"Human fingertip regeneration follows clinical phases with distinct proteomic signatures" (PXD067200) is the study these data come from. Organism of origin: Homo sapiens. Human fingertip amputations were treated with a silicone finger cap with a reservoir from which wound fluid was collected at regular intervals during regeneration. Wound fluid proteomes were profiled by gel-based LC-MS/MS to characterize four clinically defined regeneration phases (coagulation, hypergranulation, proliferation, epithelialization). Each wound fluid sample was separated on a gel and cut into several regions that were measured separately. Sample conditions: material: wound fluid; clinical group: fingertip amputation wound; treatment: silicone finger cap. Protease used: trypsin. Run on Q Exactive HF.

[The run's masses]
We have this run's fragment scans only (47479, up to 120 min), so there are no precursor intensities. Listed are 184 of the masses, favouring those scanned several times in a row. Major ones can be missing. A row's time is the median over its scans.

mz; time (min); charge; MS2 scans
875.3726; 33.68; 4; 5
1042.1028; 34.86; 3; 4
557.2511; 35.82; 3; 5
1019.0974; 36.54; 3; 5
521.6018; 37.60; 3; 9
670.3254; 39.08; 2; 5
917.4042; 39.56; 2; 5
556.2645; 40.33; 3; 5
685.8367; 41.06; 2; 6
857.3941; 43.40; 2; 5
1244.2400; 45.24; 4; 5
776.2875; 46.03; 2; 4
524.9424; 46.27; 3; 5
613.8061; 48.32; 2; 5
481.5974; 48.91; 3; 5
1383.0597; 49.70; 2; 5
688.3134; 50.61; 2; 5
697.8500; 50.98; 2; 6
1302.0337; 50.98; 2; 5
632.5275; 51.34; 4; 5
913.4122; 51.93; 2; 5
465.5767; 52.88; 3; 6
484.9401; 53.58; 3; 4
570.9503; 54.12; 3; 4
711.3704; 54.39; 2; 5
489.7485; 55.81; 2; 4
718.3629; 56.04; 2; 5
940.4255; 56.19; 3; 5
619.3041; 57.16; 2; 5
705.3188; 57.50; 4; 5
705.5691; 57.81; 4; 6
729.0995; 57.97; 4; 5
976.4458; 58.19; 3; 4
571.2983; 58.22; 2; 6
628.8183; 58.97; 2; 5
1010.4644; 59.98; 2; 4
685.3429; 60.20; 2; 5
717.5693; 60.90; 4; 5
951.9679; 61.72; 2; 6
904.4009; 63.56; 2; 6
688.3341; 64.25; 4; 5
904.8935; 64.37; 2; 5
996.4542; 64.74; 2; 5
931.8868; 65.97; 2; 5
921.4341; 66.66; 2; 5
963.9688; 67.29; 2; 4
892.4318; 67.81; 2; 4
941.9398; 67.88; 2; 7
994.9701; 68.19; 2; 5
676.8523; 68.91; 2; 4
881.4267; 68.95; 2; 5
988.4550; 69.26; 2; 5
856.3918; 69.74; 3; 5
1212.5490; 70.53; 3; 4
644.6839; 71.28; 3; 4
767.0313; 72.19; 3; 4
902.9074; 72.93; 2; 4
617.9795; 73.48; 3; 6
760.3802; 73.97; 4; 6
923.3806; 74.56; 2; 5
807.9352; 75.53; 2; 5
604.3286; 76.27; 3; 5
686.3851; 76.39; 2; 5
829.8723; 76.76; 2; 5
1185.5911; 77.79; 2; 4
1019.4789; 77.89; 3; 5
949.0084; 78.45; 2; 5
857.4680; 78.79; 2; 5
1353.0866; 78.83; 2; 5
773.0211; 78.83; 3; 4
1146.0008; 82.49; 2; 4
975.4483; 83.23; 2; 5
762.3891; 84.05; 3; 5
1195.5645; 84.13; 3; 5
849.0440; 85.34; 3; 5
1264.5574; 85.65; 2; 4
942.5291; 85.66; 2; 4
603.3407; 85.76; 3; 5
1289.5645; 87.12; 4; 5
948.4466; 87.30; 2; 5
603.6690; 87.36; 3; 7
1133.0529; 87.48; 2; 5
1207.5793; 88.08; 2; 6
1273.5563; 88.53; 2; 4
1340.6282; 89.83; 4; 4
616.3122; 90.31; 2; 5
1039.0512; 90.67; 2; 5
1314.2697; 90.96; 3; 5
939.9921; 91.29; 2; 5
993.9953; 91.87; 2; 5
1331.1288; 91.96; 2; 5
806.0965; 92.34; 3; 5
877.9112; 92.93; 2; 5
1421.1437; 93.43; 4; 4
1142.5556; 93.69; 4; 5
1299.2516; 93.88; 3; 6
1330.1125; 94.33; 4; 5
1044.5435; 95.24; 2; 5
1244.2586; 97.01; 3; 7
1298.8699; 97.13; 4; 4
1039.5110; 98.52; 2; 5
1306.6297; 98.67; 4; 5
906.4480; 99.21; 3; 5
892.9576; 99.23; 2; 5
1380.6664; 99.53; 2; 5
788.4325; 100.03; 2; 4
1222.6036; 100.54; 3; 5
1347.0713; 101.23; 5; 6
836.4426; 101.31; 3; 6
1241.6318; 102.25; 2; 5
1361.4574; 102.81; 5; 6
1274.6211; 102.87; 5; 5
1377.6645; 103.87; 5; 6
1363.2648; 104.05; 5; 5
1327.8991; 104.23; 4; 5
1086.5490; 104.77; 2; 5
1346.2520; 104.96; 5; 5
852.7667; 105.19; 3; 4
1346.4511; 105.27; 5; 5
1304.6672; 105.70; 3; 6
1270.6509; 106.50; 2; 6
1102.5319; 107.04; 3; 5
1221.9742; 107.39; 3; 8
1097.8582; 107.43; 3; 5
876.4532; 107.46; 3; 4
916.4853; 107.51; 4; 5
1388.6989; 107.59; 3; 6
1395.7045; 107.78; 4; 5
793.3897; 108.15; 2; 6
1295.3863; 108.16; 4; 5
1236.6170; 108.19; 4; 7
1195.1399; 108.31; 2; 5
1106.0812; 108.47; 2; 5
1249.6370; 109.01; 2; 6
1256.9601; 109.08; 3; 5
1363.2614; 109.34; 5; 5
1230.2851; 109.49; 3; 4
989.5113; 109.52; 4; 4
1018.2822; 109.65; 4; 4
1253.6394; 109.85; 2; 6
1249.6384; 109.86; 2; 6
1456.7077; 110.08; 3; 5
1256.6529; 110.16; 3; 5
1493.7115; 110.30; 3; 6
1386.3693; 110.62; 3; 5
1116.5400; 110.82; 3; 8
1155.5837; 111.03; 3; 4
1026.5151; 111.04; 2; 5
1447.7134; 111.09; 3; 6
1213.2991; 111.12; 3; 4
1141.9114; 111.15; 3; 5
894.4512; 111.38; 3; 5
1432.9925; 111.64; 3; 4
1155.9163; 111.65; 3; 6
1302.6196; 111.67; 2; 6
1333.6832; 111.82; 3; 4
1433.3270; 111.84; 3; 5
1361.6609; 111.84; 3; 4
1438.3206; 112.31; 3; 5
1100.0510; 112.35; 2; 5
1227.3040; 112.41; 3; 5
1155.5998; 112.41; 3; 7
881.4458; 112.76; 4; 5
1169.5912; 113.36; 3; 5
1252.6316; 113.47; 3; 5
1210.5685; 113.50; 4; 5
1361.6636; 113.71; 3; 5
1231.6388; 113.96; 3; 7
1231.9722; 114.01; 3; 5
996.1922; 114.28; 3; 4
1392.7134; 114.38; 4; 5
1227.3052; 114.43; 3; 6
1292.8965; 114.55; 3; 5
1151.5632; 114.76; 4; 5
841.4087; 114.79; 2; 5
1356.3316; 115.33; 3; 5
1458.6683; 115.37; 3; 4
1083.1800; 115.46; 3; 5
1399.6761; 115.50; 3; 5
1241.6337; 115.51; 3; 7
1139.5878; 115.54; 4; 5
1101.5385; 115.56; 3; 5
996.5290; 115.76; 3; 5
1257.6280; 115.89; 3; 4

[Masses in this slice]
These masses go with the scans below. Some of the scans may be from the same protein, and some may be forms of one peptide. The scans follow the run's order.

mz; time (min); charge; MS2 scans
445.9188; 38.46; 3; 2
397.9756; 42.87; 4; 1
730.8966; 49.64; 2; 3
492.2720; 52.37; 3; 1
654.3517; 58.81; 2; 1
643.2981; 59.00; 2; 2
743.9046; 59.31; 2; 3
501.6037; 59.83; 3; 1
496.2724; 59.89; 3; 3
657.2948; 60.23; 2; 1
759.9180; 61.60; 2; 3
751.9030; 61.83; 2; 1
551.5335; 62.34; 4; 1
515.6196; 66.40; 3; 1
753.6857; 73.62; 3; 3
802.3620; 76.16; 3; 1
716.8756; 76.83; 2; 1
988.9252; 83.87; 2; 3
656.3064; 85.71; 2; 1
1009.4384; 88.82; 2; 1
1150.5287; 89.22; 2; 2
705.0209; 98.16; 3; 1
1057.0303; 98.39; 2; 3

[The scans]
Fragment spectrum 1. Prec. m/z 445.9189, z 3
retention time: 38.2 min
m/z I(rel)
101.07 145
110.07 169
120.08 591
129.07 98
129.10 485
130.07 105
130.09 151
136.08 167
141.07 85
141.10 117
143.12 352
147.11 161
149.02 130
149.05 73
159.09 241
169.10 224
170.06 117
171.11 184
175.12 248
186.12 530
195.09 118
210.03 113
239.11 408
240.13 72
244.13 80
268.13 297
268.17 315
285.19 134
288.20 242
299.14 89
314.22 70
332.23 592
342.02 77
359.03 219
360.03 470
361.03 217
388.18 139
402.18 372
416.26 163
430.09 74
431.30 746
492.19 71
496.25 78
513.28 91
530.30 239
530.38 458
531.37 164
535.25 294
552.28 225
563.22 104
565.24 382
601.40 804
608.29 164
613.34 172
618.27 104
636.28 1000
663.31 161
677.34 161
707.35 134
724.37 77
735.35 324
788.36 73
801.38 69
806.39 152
Sequence: THYYAVAVVK[Carbamidomethyl]K - fairly confident, 90%
Identified fragments: 147.11 -> y(1) | 332.23 -> y(2) | 431.30 -> y(3) | 601.40 -> y(5) | 239.11 -> b(2) | 402.18 -> b(3) | 565.24 -> b(4) | 636.28 -> b(5) | 735.35 -> b(6) | 806.39 -> b(7) | 129.10 -> y(1)-H2O | 130.09 -> y(1)-NH3 | 314.22 -> y(2)-H2O | 618.27 -> b(5)-H2O | 608.29 -> a(5) | 707.35 -> a(6) | 110.07 -> imm. H | 136.08 -> imm. Y

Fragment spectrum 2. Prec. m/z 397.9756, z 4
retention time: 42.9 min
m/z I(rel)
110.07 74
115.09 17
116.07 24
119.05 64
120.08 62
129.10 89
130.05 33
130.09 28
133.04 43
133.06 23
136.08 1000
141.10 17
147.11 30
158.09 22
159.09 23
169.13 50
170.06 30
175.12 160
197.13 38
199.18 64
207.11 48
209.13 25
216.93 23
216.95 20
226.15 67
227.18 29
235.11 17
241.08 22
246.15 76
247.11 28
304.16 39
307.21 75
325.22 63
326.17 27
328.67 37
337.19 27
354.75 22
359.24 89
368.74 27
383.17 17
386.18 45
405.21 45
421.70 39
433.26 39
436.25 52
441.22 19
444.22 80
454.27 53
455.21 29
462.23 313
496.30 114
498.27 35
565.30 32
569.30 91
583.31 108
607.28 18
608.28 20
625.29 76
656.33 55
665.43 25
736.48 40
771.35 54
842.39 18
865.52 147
Sequence: KLRPVAAEVYGTER - confident, 99%
Identified fragments: 175.12 -> y(1) | 304.16 -> y(2) | 405.21 -> y(3) | 462.23 -> y(4) | 625.29 -> y(5) | 736.48 -> b(7) | 368.74 -> b(7)++ | 865.52 -> b(8) | 433.26 -> b(8)++ | 158.09 -> y(1)-NH3 | 444.22 -> y(4)-H2O | 607.28 -> y(5)-H2O | 169.13 -> int. PV-CO | 197.13 -> int. PV | 136.08 -> imm. Y

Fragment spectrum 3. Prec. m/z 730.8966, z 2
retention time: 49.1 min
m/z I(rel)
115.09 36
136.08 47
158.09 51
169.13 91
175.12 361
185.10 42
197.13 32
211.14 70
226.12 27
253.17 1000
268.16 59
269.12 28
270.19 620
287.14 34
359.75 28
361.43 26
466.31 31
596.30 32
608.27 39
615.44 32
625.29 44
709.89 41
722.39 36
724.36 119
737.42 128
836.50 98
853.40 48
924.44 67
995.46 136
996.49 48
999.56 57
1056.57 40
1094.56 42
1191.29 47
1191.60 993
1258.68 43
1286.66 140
Against scan 2, this peptide measures about 128.09 Da lighter. The peaks in common include scan 2's y(1) and y(5). Shifted by that mass: scan 2's b(8) to 737.42 (b(7) here).
Sequence: LRPVAAEVYGTER - confident, 99%
Identified fragments: 175.12 -> y(1) | 625.29 -> y(5) | 724.36 -> y(6) | 853.40 -> y(7) | 924.44 -> y(8) | 995.46 -> y(9) | 1094.56 -> y(10) | 1191.60 -> y(11) | 596.30 -> y(11)++ | 270.19 -> b(2) | 466.31 -> b(4) | 737.42 -> b(7) | 836.50 -> b(8) | 999.56 -> b(9) | 1056.57 -> b(10) | 1286.66 -> b(12) | 158.09 -> y(1)-NH3 | 287.14 -> y(2)-NH3 | 608.27 -> y(5)-NH3 | 253.17 -> b(2)-NH3 | 1258.68 -> a(12) | 722.39 -> precursor-NH3++ | 169.13 -> int. PV-CO | 197.13 -> int. PV | 268.16 -> int. PVA | 136.08 -> imm. Y

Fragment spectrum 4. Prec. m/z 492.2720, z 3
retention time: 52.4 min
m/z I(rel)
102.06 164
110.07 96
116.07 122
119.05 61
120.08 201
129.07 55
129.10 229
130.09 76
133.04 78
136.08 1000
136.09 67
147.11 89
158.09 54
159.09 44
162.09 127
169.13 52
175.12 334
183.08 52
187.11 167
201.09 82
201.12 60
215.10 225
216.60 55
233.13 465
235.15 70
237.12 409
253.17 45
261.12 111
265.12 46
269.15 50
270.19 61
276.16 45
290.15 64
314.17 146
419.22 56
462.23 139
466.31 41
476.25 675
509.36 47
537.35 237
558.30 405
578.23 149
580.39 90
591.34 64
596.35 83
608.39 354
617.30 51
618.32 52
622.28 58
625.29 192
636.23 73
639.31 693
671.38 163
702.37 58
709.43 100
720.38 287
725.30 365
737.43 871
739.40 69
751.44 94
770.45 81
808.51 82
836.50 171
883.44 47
Relative to scan 3, the neutral mass is about 14.02 Da heavier. Shared peaks include that scan's b(2), b(4), b(7), b(8) and y(1). Moved by the same mass: scan 3's y(5) to 639.31.
Sequence: LRPVAAEVYGTE[Methyl]R - fairly confident, 85%
Identified fragments: 175.12 -> y(1) | 419.22 -> y(3) | 476.25 -> y(4) | 639.31 -> y(5) | 270.19 -> b(2) | 466.31 -> b(4) | 537.35 -> b(5) | 608.39 -> b(6) | 737.43 -> b(7) | 836.50 -> b(8) | 158.09 -> y(1)-NH3 | 622.28 -> y(5)-NH3 | 253.17 -> b(2)-NH3 | 509.36 -> a(5) | 580.39 -> a(6) | 808.51 -> a(8) | 183.08 -> int. AE-H2O | 201.09 -> int. AE | 102.06 -> imm. E | 136.08 -> imm. Y

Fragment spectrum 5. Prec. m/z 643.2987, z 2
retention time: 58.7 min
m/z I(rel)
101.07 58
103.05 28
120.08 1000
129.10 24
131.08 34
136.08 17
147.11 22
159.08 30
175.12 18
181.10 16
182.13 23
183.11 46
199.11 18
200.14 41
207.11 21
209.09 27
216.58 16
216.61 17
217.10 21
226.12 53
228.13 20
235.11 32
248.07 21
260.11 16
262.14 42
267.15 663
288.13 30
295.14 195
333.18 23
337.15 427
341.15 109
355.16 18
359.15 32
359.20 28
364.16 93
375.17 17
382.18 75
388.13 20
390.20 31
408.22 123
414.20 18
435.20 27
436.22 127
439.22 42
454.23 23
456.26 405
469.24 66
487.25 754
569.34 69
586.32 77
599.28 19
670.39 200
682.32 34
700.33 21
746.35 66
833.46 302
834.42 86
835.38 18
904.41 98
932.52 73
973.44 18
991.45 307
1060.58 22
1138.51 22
Sequence: FFSASC[Carbamidomethyl]VPGADK - confident, 99%
Identified fragments: 147.11 -> y(1) | 262.14 -> y(2) | 333.18 -> y(3) | 390.20 -> y(4) | 487.25 -> y(5) | 586.32 -> y(6) | 746.35 -> y(7) | 904.41 -> y(9) | 991.45 -> y(10) | 1138.51 -> y(11) | 295.14 -> b(2) | 382.18 -> b(3) | 129.10 -> y(1)-H2O | 469.24 -> y(5)-H2O | 973.44 -> y(10)-H2O | 364.16 -> b(3)-H2O | 435.20 -> b(4)-H2O | 267.15 -> a(2) | 131.08 -> int. SA-CO | 159.08 -> int. SA | 207.11 -> int. FS-CO | 217.10 -> int. FS-H2O | 226.12 -> int. PGA | 235.11 -> int. FS | 248.07 -> int. SC[Carbamidomethyl] | 260.11 -> int. C[Carbamidomethyl]V | 341.15 -> int. PGAD | 120.08 -> imm. F
Probably co-isolated: EPQVYTLPPSR, charge 2, m/z 643.84; its peaks: 175.12 -> y(1) | 355.16 -> b(3) | 359.20 -> y(3) | 454.23 -> b(4) | 456.26 -> y(4) | 569.34 -> y(5) | 670.39 -> y(6) | 932.52 -> y(8) | 1060.58 -> y(9)

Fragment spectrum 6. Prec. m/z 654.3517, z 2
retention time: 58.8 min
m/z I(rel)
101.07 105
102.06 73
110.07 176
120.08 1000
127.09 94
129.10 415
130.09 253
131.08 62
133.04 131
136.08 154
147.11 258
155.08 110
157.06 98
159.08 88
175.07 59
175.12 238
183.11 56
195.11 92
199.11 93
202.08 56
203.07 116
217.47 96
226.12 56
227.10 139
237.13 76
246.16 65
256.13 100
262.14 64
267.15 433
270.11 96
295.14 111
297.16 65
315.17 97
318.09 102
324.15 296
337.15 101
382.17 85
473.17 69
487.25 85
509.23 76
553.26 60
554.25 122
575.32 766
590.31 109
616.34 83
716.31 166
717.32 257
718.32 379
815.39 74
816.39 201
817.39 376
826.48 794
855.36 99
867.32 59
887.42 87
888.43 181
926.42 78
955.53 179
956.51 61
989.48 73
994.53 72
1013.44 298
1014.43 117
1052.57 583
Sequence: TGPPEPIEAAVAR - confident, 99%
Identified fragments: 175.12 -> y(1) | 246.16 -> y(2) | 616.34 -> y(6) | 826.48 -> y(8) | 955.53 -> y(9) | 1052.57 -> y(10) | 575.32 -> y(11)++ | 159.08 -> b(2) | 256.13 -> b(3) | 131.08 -> a(2) | 324.15 -> int. PPE | 102.06 -> imm. E

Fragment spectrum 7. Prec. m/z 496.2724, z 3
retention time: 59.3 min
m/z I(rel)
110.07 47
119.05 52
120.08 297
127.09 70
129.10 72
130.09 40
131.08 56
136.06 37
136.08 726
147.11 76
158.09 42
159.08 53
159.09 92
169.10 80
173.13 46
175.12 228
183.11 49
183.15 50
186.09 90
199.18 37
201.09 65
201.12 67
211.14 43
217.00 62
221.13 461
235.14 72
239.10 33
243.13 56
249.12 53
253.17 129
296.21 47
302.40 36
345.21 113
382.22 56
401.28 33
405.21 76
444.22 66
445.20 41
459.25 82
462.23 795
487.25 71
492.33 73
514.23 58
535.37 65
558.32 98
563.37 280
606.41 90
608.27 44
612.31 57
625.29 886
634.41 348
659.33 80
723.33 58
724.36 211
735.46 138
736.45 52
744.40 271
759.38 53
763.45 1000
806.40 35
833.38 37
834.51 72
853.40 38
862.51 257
Sequence: [Delta:H(2)C(2)]-LRPVAAEVYGTER - tentative, 45%
Identified fragments: 175.12 -> y(1) | 405.21 -> y(3) | 462.23 -> y(4) | 625.29 -> y(5) | 724.36 -> y(6) | 853.40 -> y(7) | 296.21 -> b(2) | 492.33 -> b(4) | 563.37 -> b(5) | 634.41 -> b(6) | 763.45 -> b(7) | 382.22 -> b(7)++ | 862.51 -> b(8) | 158.09 -> y(1)-NH3 | 444.22 -> y(4)-H2O | 445.20 -> y(4)-NH3 | 608.27 -> y(5)-NH3 | 535.37 -> a(5) | 606.41 -> a(6) | 834.51 -> a(8) | 131.08 -> int. GT-CO | 159.08 -> int. GT | 201.09 -> int. AE | 136.08 -> imm. Y

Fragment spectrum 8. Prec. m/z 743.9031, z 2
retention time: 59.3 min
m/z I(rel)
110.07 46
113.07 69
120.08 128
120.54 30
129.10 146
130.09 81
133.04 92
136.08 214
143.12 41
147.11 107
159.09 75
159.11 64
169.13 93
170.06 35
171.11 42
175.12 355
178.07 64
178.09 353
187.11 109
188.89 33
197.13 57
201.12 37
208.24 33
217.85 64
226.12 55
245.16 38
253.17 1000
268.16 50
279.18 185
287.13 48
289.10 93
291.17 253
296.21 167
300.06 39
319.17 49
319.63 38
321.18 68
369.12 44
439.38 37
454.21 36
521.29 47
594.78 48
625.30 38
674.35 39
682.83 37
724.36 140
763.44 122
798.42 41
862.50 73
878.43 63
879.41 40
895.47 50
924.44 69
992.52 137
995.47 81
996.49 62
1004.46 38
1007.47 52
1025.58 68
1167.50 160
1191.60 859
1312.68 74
Relative to scan 3, the neutral mass is about 26.01 Da heavier. Shared peaks include scan 3's y(1), y(6), y(8), y(9) and y(11). Shifted by that mass: that scan's b(2) to 296.21, b(7) to 763.44, b(8) to 862.50, b(9) to 1025.58, b(12) to 1312.68.
Sequence: [Delta:H(2)C(2)]-LRPVAAEVYGTER - fairly confident, 85%
Identified fragments: 175.12 -> y(1) | 625.30 -> y(5) | 724.36 -> y(6) | 924.44 -> y(8) | 995.47 -> y(9) | 1191.60 -> y(11) | 674.35 -> y(12)++ | 296.21 -> b(2) | 763.44 -> b(7) | 862.50 -> b(8) | 1025.58 -> b(9) | 1312.68 -> b(12) | 287.13 -> y(2)-NH3 | 454.21 -> y(8)-NH3++ | 279.18 -> b(2)-NH3 | 268.16 -> int. PVA | 136.08 -> imm. Y

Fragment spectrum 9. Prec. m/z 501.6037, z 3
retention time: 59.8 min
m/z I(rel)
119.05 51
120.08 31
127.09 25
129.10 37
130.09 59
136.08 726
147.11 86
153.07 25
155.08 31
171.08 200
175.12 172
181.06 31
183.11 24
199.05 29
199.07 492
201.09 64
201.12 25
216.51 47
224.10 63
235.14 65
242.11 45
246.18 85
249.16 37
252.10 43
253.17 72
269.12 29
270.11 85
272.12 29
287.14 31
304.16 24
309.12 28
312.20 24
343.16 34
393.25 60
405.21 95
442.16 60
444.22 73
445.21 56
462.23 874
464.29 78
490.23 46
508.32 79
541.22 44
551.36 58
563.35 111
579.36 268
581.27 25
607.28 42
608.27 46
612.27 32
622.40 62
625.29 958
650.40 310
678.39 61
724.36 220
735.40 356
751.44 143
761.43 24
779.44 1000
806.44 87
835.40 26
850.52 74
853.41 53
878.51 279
Relative to scan 3, the neutral mass is about 42.01 Da heavier. Recurring here: that scan's y(1), y(5), y(6) and y(7). Shifted by that mass: that scan's b(2) to 312.20, b(4) to 508.32, b(7) to 779.44, b(8) to 878.51.
Sequence: [Acetyl]-LRPVAAEVYGTER - leaning, 65%
Identified fragments: 175.12 -> y(1) | 304.16 -> y(2) | 405.21 -> y(3) | 462.23 -> y(4) | 625.29 -> y(5) | 724.36 -> y(6) | 853.41 -> y(7) | 312.20 -> b(2) | 508.32 -> b(4) | 579.36 -> b(5) | 650.40 -> b(6) | 779.44 -> b(7) | 878.51 -> b(8) | 287.14 -> y(2)-NH3 | 444.22 -> y(4)-H2O | 445.21 -> y(4)-NH3 | 607.28 -> y(5)-H2O | 835.40 -> y(7)-H2O | 761.43 -> b(7)-H2O | 551.36 -> a(5) | 622.40 -> a(6) | 751.44 -> a(7) | 201.09 -> int. AE | 272.12 -> int. AAE | 136.08 -> imm. Y

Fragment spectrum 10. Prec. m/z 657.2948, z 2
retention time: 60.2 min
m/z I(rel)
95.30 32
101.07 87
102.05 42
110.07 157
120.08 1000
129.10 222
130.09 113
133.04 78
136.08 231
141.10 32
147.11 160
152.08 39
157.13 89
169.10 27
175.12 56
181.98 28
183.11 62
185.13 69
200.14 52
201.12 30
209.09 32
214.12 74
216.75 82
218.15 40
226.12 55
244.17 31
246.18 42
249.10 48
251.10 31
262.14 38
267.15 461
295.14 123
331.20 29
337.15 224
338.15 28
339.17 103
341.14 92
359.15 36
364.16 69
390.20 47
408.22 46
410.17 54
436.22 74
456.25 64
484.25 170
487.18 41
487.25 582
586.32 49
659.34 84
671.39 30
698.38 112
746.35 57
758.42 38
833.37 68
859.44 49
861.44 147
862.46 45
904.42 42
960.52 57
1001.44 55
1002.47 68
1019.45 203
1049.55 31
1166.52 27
Relative to scan 5, this peptide measures about 27.99 Da heavier. The peaks in common include scan 5's b(2), y(1), y(2), y(4), y(5), y(6), y(7) and y(9). Moved by the same mass: scan 5's b(3) to 410.17, y(10) to 1019.45, y(11) to 1166.52.
Sequence: FFS[Formyl]ASC[Carbamidomethyl]VPGADK - fairly confident, 90%
Identified fragments: 147.11 -> y(1) | 262.14 -> y(2) | 390.20 -> y(4) | 487.25 -> y(5) | 586.32 -> y(6) | 746.35 -> y(7) | 833.37 -> y(8) | 904.42 -> y(9) | 1019.45 -> y(10) | 1166.52 -> y(11) | 295.14 -> b(2) | 410.17 -> b(3) | 129.10 -> y(1)-H2O | 130.09 -> y(1)-NH3 | 1001.44 -> y(10)-H2O | 267.15 -> a(2) | 226.12 -> int. PGA | 341.14 -> int. PGAD | 120.08 -> imm. F | 133.04 -> imm. C(cam)

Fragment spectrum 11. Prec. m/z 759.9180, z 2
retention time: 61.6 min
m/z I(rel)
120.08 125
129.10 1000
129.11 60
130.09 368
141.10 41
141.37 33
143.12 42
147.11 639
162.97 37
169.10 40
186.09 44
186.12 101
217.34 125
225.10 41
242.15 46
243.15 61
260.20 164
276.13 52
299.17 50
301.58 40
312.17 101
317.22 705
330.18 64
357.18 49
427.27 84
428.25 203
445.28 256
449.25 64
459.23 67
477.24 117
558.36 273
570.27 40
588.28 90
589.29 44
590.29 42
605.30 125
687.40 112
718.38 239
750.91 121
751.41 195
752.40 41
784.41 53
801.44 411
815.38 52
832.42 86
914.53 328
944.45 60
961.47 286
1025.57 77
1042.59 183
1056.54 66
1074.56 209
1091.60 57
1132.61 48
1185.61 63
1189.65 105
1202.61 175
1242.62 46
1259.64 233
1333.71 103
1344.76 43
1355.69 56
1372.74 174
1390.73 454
Sequence: KGGSFQLNELQGLK - confident, 99%
Identified fragments: 147.11 -> y(1) | 260.20 -> y(2) | 317.22 -> y(3) | 445.28 -> y(4) | 558.36 -> y(5) | 687.40 -> y(6) | 801.44 -> y(7) | 914.53 -> y(8) | 1042.59 -> y(9) | 1189.65 -> y(10) | 1333.71 -> y(12) | 1390.73 -> y(13) | 186.12 -> b(2) | 243.15 -> b(3) | 330.18 -> b(4) | 477.24 -> b(5) | 605.30 -> b(6) | 718.38 -> b(7) | 832.42 -> b(8) | 961.47 -> b(9) | 1074.56 -> b(10) | 1202.61 -> b(11) | 1259.64 -> b(12) | 1372.74 -> b(13) | 129.10 -> y(1)-H2O | 130.09 -> y(1)-NH3 | 427.27 -> y(4)-H2O | 428.25 -> y(4)-NH3 | 784.41 -> y(7)-NH3 | 449.25 -> y(8)-NH3++ | 1025.57 -> y(9)-NH3 | 169.10 -> b(2)-NH3 | 312.17 -> b(4)-H2O | 459.23 -> b(5)-H2O | 588.28 -> b(6)-NH3 | 944.45 -> b(9)-NH3 | 1056.54 -> b(10)-H2O | 1185.61 -> b(11)-NH3 | 1242.62 -> b(12)-NH3 | 1355.69 -> b(13)-NH3 | 750.91 -> precursor-H2O++ | 751.41 -> precursor-NH3++ | 186.09 -> int. QG | 242.15 -> int. QL | 276.13 -> int. FQ | 299.17 -> int. LQG | 357.18 -> int. LNE | 120.08 -> imm. F

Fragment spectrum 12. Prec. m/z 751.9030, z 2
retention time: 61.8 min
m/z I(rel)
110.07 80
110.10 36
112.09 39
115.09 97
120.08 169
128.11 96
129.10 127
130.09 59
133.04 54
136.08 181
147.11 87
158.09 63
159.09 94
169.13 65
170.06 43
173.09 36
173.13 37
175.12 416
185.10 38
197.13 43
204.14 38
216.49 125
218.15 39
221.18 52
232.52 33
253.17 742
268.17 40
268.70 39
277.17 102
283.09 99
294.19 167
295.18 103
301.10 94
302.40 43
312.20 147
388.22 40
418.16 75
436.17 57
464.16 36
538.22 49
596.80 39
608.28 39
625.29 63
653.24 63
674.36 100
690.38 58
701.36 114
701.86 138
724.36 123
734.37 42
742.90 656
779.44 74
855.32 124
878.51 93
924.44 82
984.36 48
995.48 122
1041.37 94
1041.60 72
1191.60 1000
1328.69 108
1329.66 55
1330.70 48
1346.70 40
Against scan 3, this peptide measures about 42.01 Da heavier. The peaks in common include that scan's y(1), y(5), y(6), y(8), y(9) and y(11). Moved by the same mass: scan 3's b(2) to 312.20, b(7) to 779.44, b(8) to 878.51, b(12) to 1328.69.
Sequence: [Acetyl]-LRPVAAEVYGTER - fairly confident, 85%
Identified fragments: 175.12 -> y(1) | 625.29 -> y(5) | 724.36 -> y(6) | 924.44 -> y(8) | 995.48 -> y(9) | 1191.60 -> y(11) | 674.36 -> y(12)++ | 312.20 -> b(2) | 779.44 -> b(7) | 878.51 -> b(8) | 1328.69 -> b(12) | 158.09 -> y(1)-NH3 | 608.28 -> y(5)-NH3 | 1330.70 -> y(12)-NH3 | 294.19 -> b(2)-H2O | 295.18 -> b(2)-NH3 | 128.11 -> a(1) | 742.90 -> precursor-H2O++ | 169.13 -> int. PV-CO | 197.13 -> int. PV | 268.17 -> int. PVA | 112.09 -> imm. R-NH3 | 136.08 -> imm. Y

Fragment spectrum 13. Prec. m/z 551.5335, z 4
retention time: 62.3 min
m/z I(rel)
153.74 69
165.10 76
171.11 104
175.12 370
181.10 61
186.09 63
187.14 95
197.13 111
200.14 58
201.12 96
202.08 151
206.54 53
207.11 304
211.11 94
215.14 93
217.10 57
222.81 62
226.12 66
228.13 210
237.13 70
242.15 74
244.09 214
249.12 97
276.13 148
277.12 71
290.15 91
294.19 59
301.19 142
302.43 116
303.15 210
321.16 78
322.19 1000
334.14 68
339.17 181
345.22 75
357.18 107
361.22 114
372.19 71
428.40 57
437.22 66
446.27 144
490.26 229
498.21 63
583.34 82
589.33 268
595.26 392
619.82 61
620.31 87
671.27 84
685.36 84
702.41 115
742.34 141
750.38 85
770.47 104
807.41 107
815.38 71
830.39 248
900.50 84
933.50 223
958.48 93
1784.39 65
Sequence: GGSFQLNELQGLKSC[Carbamidomethyl]HTGLR at M+1 - fairly confident, 85%
Identified fragments: 175.12 -> y(1) | 345.22 -> y(3) | 446.27 -> y(4) | 583.34 -> y(5) | 372.19 -> y(6)++ | 830.39 -> y(7) | 958.48 -> y(8) | 685.36 -> y(12)++ | 202.08 -> b(3) | 619.82 -> y(11)-H2O++ | 620.31 -> y(11)-NH3++ | 815.38 -> b(8)-H2O

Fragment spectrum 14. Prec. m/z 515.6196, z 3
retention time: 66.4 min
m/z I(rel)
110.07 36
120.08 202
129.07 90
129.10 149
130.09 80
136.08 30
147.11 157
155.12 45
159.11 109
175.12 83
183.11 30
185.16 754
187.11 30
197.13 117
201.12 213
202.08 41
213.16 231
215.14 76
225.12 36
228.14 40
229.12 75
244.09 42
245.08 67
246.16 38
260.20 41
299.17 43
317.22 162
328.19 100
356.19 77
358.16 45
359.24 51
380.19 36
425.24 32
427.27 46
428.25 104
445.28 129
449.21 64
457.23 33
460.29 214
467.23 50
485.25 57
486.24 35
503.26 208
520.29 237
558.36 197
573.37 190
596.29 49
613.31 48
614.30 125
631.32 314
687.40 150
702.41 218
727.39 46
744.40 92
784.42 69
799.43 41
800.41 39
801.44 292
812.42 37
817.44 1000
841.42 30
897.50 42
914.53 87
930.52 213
Compared with scan 11, this peptide measures about 26.02 Da heavier. The peaks in common include scan 11's y(1), y(2), y(3), y(4), y(5), y(6), y(7) and y(8). Shifted by that mass: that scan's b(4) to 356.19, b(5) to 503.26, b(6) to 631.32, b(7) to 744.40.
Sequence: [Delta:H(2)C(2)]-KGGSFQLNELQGLK - fairly confident, 90%
Identified fragments: 147.11 -> y(1) | 260.20 -> y(2) | 317.22 -> y(3) | 159.11 -> y(3)++ | 445.28 -> y(4) | 558.36 -> y(5) | 687.40 -> y(6) | 801.44 -> y(7) | 914.53 -> y(8) | 155.12 -> b(1) | 356.19 -> b(4) | 503.26 -> b(5) | 631.32 -> b(6) | 744.40 -> b(7) | 129.10 -> y(1)-H2O | 130.09 -> y(1)-NH3 | 427.27 -> y(4)-H2O | 428.25 -> y(4)-NH3 | 784.42 -> y(7)-NH3 | 897.50 -> y(8)-NH3 | 485.25 -> b(5)-H2O | 613.31 -> b(6)-H2O | 614.30 -> b(6)-NH3 | 841.42 -> b(8)-NH3 | 202.08 -> int. GGS | 299.17 -> int. LQG | 120.08 -> imm. F

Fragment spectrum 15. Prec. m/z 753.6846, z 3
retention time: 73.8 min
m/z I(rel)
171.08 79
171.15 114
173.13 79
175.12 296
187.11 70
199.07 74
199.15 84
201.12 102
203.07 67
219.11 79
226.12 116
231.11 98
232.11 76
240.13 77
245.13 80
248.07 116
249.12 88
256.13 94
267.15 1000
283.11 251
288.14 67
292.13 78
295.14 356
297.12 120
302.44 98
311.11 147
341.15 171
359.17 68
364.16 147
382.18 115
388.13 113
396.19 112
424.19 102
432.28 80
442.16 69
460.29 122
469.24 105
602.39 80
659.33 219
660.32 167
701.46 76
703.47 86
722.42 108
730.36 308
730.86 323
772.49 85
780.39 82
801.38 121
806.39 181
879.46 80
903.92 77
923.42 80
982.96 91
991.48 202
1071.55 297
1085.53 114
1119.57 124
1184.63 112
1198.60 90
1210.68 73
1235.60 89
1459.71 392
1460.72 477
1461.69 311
Sequence: unidentified

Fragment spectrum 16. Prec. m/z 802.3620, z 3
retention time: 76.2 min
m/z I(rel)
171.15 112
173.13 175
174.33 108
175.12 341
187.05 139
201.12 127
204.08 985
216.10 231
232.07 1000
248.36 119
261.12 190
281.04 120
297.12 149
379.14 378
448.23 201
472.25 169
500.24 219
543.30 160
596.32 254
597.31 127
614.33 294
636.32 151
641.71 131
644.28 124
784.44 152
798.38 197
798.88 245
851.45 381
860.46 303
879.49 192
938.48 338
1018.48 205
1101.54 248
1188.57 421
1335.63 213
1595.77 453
Sequence: C[Carbamidomethyl]AFSSQEPYFSYSGAFKC[Carbamidomethyl]LR - confident, 99%
Identified fragments: 175.12 -> y(1) | 448.23 -> y(3) | 851.45 -> y(7) | 938.48 -> y(8) | 1101.54 -> y(9) | 1188.57 -> y(10) | 1335.63 -> y(11) | 1595.77 -> y(13) | 798.38 -> y(13)++ | 232.07 -> b(2) | 379.14 -> b(3) | 204.08 -> a(2) | 216.10 -> int. SQ | 261.12 -> int. PY | 798.88 -> y(13)++ isotope

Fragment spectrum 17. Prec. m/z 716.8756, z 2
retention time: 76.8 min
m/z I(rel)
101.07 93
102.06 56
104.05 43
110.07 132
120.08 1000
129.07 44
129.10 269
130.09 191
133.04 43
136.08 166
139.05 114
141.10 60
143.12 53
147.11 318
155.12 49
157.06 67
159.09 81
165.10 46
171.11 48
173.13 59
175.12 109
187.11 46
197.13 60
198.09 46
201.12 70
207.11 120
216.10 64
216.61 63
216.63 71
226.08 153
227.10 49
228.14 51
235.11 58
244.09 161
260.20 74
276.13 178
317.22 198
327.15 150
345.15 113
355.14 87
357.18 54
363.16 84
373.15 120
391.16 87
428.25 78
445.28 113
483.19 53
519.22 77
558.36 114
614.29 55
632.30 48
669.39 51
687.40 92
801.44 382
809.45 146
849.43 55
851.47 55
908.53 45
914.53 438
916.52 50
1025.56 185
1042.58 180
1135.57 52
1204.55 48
Relative to scan 11, the neutral mass is about 86.08 Da lighter. Shared peaks include scan 11's y(2), y(3), y(4), y(5), y(6), y(7), y(8) and y(9). Moved by the same mass: that scan's b(3) to 157.06 (b(2) here), b(4) to 244.09 (b(3) here), b(5) to 391.16 (b(4) here), b(6) to 519.22 (b(5) here), b(7) to 632.30 (b(6) here).
Sequence: [Acetyl]-GGSFQLNELQGLK - fairly confident, 85%
Identified fragments: 147.11 -> y(1) | 260.20 -> y(2) | 317.22 -> y(3) | 445.28 -> y(4) | 558.36 -> y(5) | 687.40 -> y(6) | 801.44 -> y(7) | 914.53 -> y(8) | 1042.58 -> y(9) | 157.06 -> b(2) | 244.09 -> b(3) | 391.16 -> b(4) | 519.22 -> b(5) | 632.30 -> b(6) | 129.10 -> y(1)-H2O | 130.09 -> y(1)-NH3 | 428.25 -> y(4)-NH3 | 669.39 -> y(6)-H2O | 1025.56 -> y(9)-NH3 | 139.05 -> b(2)-H2O | 226.08 -> b(3)-H2O | 373.15 -> b(4)-H2O | 614.29 -> b(6)-H2O | 129.07 -> a(2) | 216.10 -> a(3) | 363.16 -> a(4) | 143.12 -> int. GL-CO | 171.11 -> int. GL | 207.11 -> int. SF-CO | 228.14 -> int. LN | 235.11 -> int. SF | 276.13 -> int. FQ | 357.18 -> int. LNE | 101.07 -> imm. Q | 102.06 -> imm. E | 120.08 -> imm. F

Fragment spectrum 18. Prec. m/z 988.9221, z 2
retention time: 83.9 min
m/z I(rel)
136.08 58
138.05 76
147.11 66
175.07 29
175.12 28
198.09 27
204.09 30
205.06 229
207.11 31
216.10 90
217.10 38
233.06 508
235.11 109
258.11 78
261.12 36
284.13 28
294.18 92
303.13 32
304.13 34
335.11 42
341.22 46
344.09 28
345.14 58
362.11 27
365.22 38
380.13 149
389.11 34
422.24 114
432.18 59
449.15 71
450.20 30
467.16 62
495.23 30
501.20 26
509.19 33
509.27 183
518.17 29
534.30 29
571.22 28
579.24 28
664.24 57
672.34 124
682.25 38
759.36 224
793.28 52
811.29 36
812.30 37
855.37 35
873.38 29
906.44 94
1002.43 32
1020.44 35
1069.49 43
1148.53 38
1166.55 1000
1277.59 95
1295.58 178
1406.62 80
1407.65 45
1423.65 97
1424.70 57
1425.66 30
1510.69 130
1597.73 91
Sequence: unassigned

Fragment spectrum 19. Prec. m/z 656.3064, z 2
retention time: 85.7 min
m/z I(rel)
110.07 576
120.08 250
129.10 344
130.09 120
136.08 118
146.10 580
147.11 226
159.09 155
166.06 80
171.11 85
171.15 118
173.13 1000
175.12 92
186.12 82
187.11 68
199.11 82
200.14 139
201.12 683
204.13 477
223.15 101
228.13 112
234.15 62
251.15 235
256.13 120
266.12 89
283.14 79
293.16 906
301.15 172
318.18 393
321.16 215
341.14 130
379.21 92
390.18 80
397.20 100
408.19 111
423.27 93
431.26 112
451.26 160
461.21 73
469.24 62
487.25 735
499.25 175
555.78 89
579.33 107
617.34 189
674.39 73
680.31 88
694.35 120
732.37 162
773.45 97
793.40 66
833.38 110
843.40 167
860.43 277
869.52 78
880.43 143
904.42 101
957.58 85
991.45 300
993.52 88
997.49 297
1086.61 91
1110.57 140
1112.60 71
Sequence: [Delta:H(2)C(2)]-FFSASC[Carbamidomethyl]VPGADK - doubtful, 35%
Identified fragments: 147.11 -> y(1) | 487.25 -> y(5) | 833.38 -> y(8) | 904.42 -> y(9) | 991.45 -> y(10) | 321.16 -> b(2) | 408.19 -> b(3) | 129.10 -> y(1)-H2O | 130.09 -> y(1)-NH3 | 469.24 -> y(5)-H2O | 390.18 -> b(3)-H2O | 461.21 -> b(4)-H2O | 146.10 -> a(1) | 293.16 -> a(2) | 341.14 -> int. PGAD | 120.08 -> imm. F

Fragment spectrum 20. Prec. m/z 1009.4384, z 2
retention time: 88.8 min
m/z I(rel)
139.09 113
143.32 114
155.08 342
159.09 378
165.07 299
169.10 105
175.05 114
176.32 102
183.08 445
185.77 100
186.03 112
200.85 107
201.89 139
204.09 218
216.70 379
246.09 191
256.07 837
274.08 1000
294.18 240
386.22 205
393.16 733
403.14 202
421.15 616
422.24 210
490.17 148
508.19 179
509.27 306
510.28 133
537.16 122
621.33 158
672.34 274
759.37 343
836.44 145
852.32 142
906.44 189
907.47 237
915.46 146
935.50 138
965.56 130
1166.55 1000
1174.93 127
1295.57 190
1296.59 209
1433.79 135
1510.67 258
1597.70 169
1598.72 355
Sequence: [Acetyl]-C[Carbamidomethyl]AFSSQEPYFSYSGAFK - fairly confident, 85%
Identified fragments: 294.18 -> y(2) | 422.24 -> y(4) | 509.27 -> y(5) | 672.34 -> y(6) | 759.37 -> y(7) | 906.44 -> y(8) | 1166.55 -> y(10) | 1510.67 -> y(13) | 1597.70 -> y(14) | 274.08 -> b(2) | 421.15 -> b(3) | 508.19 -> b(4) | 852.32 -> b(7) | 256.07 -> b(2)-H2O | 403.14 -> b(3)-H2O | 490.17 -> b(4)-H2O | 175.05 -> a(1) | 246.09 -> a(2) | 393.16 -> a(3)

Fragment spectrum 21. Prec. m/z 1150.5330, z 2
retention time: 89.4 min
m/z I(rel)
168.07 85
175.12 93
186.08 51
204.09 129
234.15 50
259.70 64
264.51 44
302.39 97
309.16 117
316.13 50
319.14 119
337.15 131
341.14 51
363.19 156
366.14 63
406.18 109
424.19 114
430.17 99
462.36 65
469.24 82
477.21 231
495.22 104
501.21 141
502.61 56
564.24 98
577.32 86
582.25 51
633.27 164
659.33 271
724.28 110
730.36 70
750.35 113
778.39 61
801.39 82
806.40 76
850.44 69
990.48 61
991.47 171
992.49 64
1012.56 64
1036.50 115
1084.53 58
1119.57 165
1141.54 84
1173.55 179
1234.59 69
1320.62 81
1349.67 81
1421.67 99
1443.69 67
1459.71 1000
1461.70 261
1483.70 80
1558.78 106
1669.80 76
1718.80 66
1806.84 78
Sequence: [Acetyl]-FFSASC[Carbamidomethyl]VPGADKGQFPNLC[Carbamidomethyl]R - fairly confident, 85%
Identified fragments: 175.12 -> y(1) | 659.33 -> y(5) | 806.40 -> y(6) | 991.47 -> y(8) | 1119.57 -> y(9) | 1234.59 -> y(10) | 1459.71 -> y(13) | 730.36 -> y(13)++ | 1558.78 -> y(14) | 1718.80 -> y(15) | 337.15 -> b(2) | 424.19 -> b(3) | 495.22 -> b(4) | 582.25 -> b(5) | 319.14 -> b(2)-H2O | 406.18 -> b(3)-H2O | 477.21 -> b(4)-H2O | 564.24 -> b(5)-H2O | 724.28 -> b(6)-H2O | 309.16 -> a(2) | 1141.54 -> precursor-H2O++ | 341.14 -> int. PGAD | 469.24 -> int. PGADK

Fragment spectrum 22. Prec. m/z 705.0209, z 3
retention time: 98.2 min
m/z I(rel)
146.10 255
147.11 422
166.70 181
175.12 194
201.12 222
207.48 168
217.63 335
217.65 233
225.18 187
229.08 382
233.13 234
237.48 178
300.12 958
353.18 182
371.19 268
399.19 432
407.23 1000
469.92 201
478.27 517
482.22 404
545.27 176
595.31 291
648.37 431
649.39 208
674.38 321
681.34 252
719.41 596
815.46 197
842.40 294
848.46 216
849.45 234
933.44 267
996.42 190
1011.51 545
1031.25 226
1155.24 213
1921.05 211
Sequence: [Acetyl]-ADAVTLDGGFIYEAGLAPYK - fairly confident, 90%
Identified fragments: 147.11 -> y(1) | 407.23 -> y(3) | 478.27 -> y(4) | 648.37 -> y(6) | 719.41 -> y(7) | 848.46 -> y(8) | 1011.51 -> y(9) | 229.08 -> b(2) | 300.12 -> b(3) | 399.19 -> b(4) | 842.40 -> b(9) | 482.22 -> b(5)-H2O | 595.31 -> b(6)-H2O | 371.19 -> a(4) | 201.12 -> int. VT

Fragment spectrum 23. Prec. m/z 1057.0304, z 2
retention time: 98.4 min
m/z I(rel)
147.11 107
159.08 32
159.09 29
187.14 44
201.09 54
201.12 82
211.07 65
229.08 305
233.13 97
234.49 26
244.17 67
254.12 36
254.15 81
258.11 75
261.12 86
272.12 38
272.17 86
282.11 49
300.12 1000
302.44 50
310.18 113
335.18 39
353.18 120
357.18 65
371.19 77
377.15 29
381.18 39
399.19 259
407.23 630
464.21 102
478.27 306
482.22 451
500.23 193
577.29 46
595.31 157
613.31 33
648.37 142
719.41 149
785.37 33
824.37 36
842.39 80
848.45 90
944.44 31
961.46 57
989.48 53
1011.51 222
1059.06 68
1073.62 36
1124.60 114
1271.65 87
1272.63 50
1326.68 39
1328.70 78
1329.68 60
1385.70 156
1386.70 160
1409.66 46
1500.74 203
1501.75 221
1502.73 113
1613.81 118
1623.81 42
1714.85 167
The same neutral mass as scan 22, at another charge and at about the same time. The peaks in common include scan 22's b(9), y(1), y(3), y(4), y(6), y(7), y(8) and y(9).
Sequence: [Acetyl]-ADAVTLDGGFIYEAGLAPYK - fairly confident, 85%
Identified fragments: 147.11 -> y(1) | 310.18 -> y(2) | 407.23 -> y(3) | 478.27 -> y(4) | 648.37 -> y(6) | 719.41 -> y(7) | 848.45 -> y(8) | 1011.51 -> y(9) | 1124.60 -> y(10) | 1271.65 -> y(11) | 1328.70 -> y(12) | 1385.70 -> y(13) | 1500.74 -> y(14) | 1613.81 -> y(15) | 1714.85 -> y(16) | 229.08 -> b(2) | 300.12 -> b(3) | 399.19 -> b(4) | 500.23 -> b(5) | 613.31 -> b(6) | 785.37 -> b(8) | 842.39 -> b(9) | 211.07 -> b(2)-H2O | 282.11 -> b(3)-H2O | 381.18 -> b(4)-H2O | 482.22 -> b(5)-H2O | 595.31 -> b(6)-H2O | 824.37 -> b(9)-H2O | 201.09 -> a(2) | 272.12 -> a(3) | 371.19 -> a(4) | 201.12 -> int. VT | 233.13 -> int. PY-CO | 258.11 -> int. EAG | 261.12 -> int. PY | 377.15 -> int. DGGF | 1386.70 -> y(13) isotope | 1501.75 -> y(14) isotope

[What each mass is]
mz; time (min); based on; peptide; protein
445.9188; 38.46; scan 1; THYYAVAVVK[Carbamidomethyl]K; LTF
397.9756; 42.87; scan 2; KLRPVAAEVYGTER; LTF
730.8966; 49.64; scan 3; LRPVAAEVYGTER; LTF
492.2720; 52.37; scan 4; LRPVAAEVYGTE[Methyl]R; LTF
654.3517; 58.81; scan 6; TGPPEPIEAAVAR; LTF
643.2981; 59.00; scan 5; FFSASC[Carbamidomethyl]VPGADK; LTF
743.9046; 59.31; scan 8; [Delta:H(2)C(2)]-LRPVAAEVYGTER; LTF
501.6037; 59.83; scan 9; [Acetyl]-LRPVAAEVYGTER (uncertain); LTF, if the peptide is right
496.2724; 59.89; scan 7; [Delta:H(2)C(2)]-LRPVAAEVYGTER (only a guess); LTF, if the peptide is right
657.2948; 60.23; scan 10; FFS[Formyl]ASC[Carbamidomethyl]VPGADK; LTF
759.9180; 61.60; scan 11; KGGSFQLNELQGLK; LTF
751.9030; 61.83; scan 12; [Acetyl]-LRPVAAEVYGTER; LTF
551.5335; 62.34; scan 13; GGSFQLNELQGLKSC[Carbamidomethyl]HTGLR at M+1; LTF
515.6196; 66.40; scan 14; [Delta:H(2)C(2)]-KGGSFQLNELQGLK; LTF
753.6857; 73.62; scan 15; unlabelled; -
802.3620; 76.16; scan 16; C[Carbamidomethyl]AFSSQEPYFSYSGAFKC[Carbamidomethyl]LR; LTF
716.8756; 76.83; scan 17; [Acetyl]-GGSFQLNELQGLK; LTF
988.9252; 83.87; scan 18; unlabelled; -
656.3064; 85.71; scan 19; [Delta:H(2)C(2)]-FFSASC[Carbamidomethyl]VPGADK (only a guess); LTF, if the peptide is right
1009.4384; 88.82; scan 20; [Acetyl]-C[Carbamidomethyl]AFSSQEPYFSYSGAFK; LTF
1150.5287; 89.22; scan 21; [Acetyl]-FFSASC[Carbamidomethyl]VPGADKGQFPNLC[Carbamidomethyl]R; LTF
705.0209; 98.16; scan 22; [Acetyl]-ADAVTLDGGFIYEAGLAPYK; LTF
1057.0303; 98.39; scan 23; [Acetyl]-ADAVTLDGGFIYEAGLAPYK; LTF

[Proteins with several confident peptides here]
- Scans 1, 2, 3, 4, 5, 6, 8, 10, 11, 12, 13, 14, 16, 17, 20, 21, 22 and 23: 12 peptides of Lactotransferrin (LTF, P02788). These scans cover residues 73-105, 109-139, 158-190 and 200-219 of its 710 residues. Scans 7, 9 and 19 may belong here too.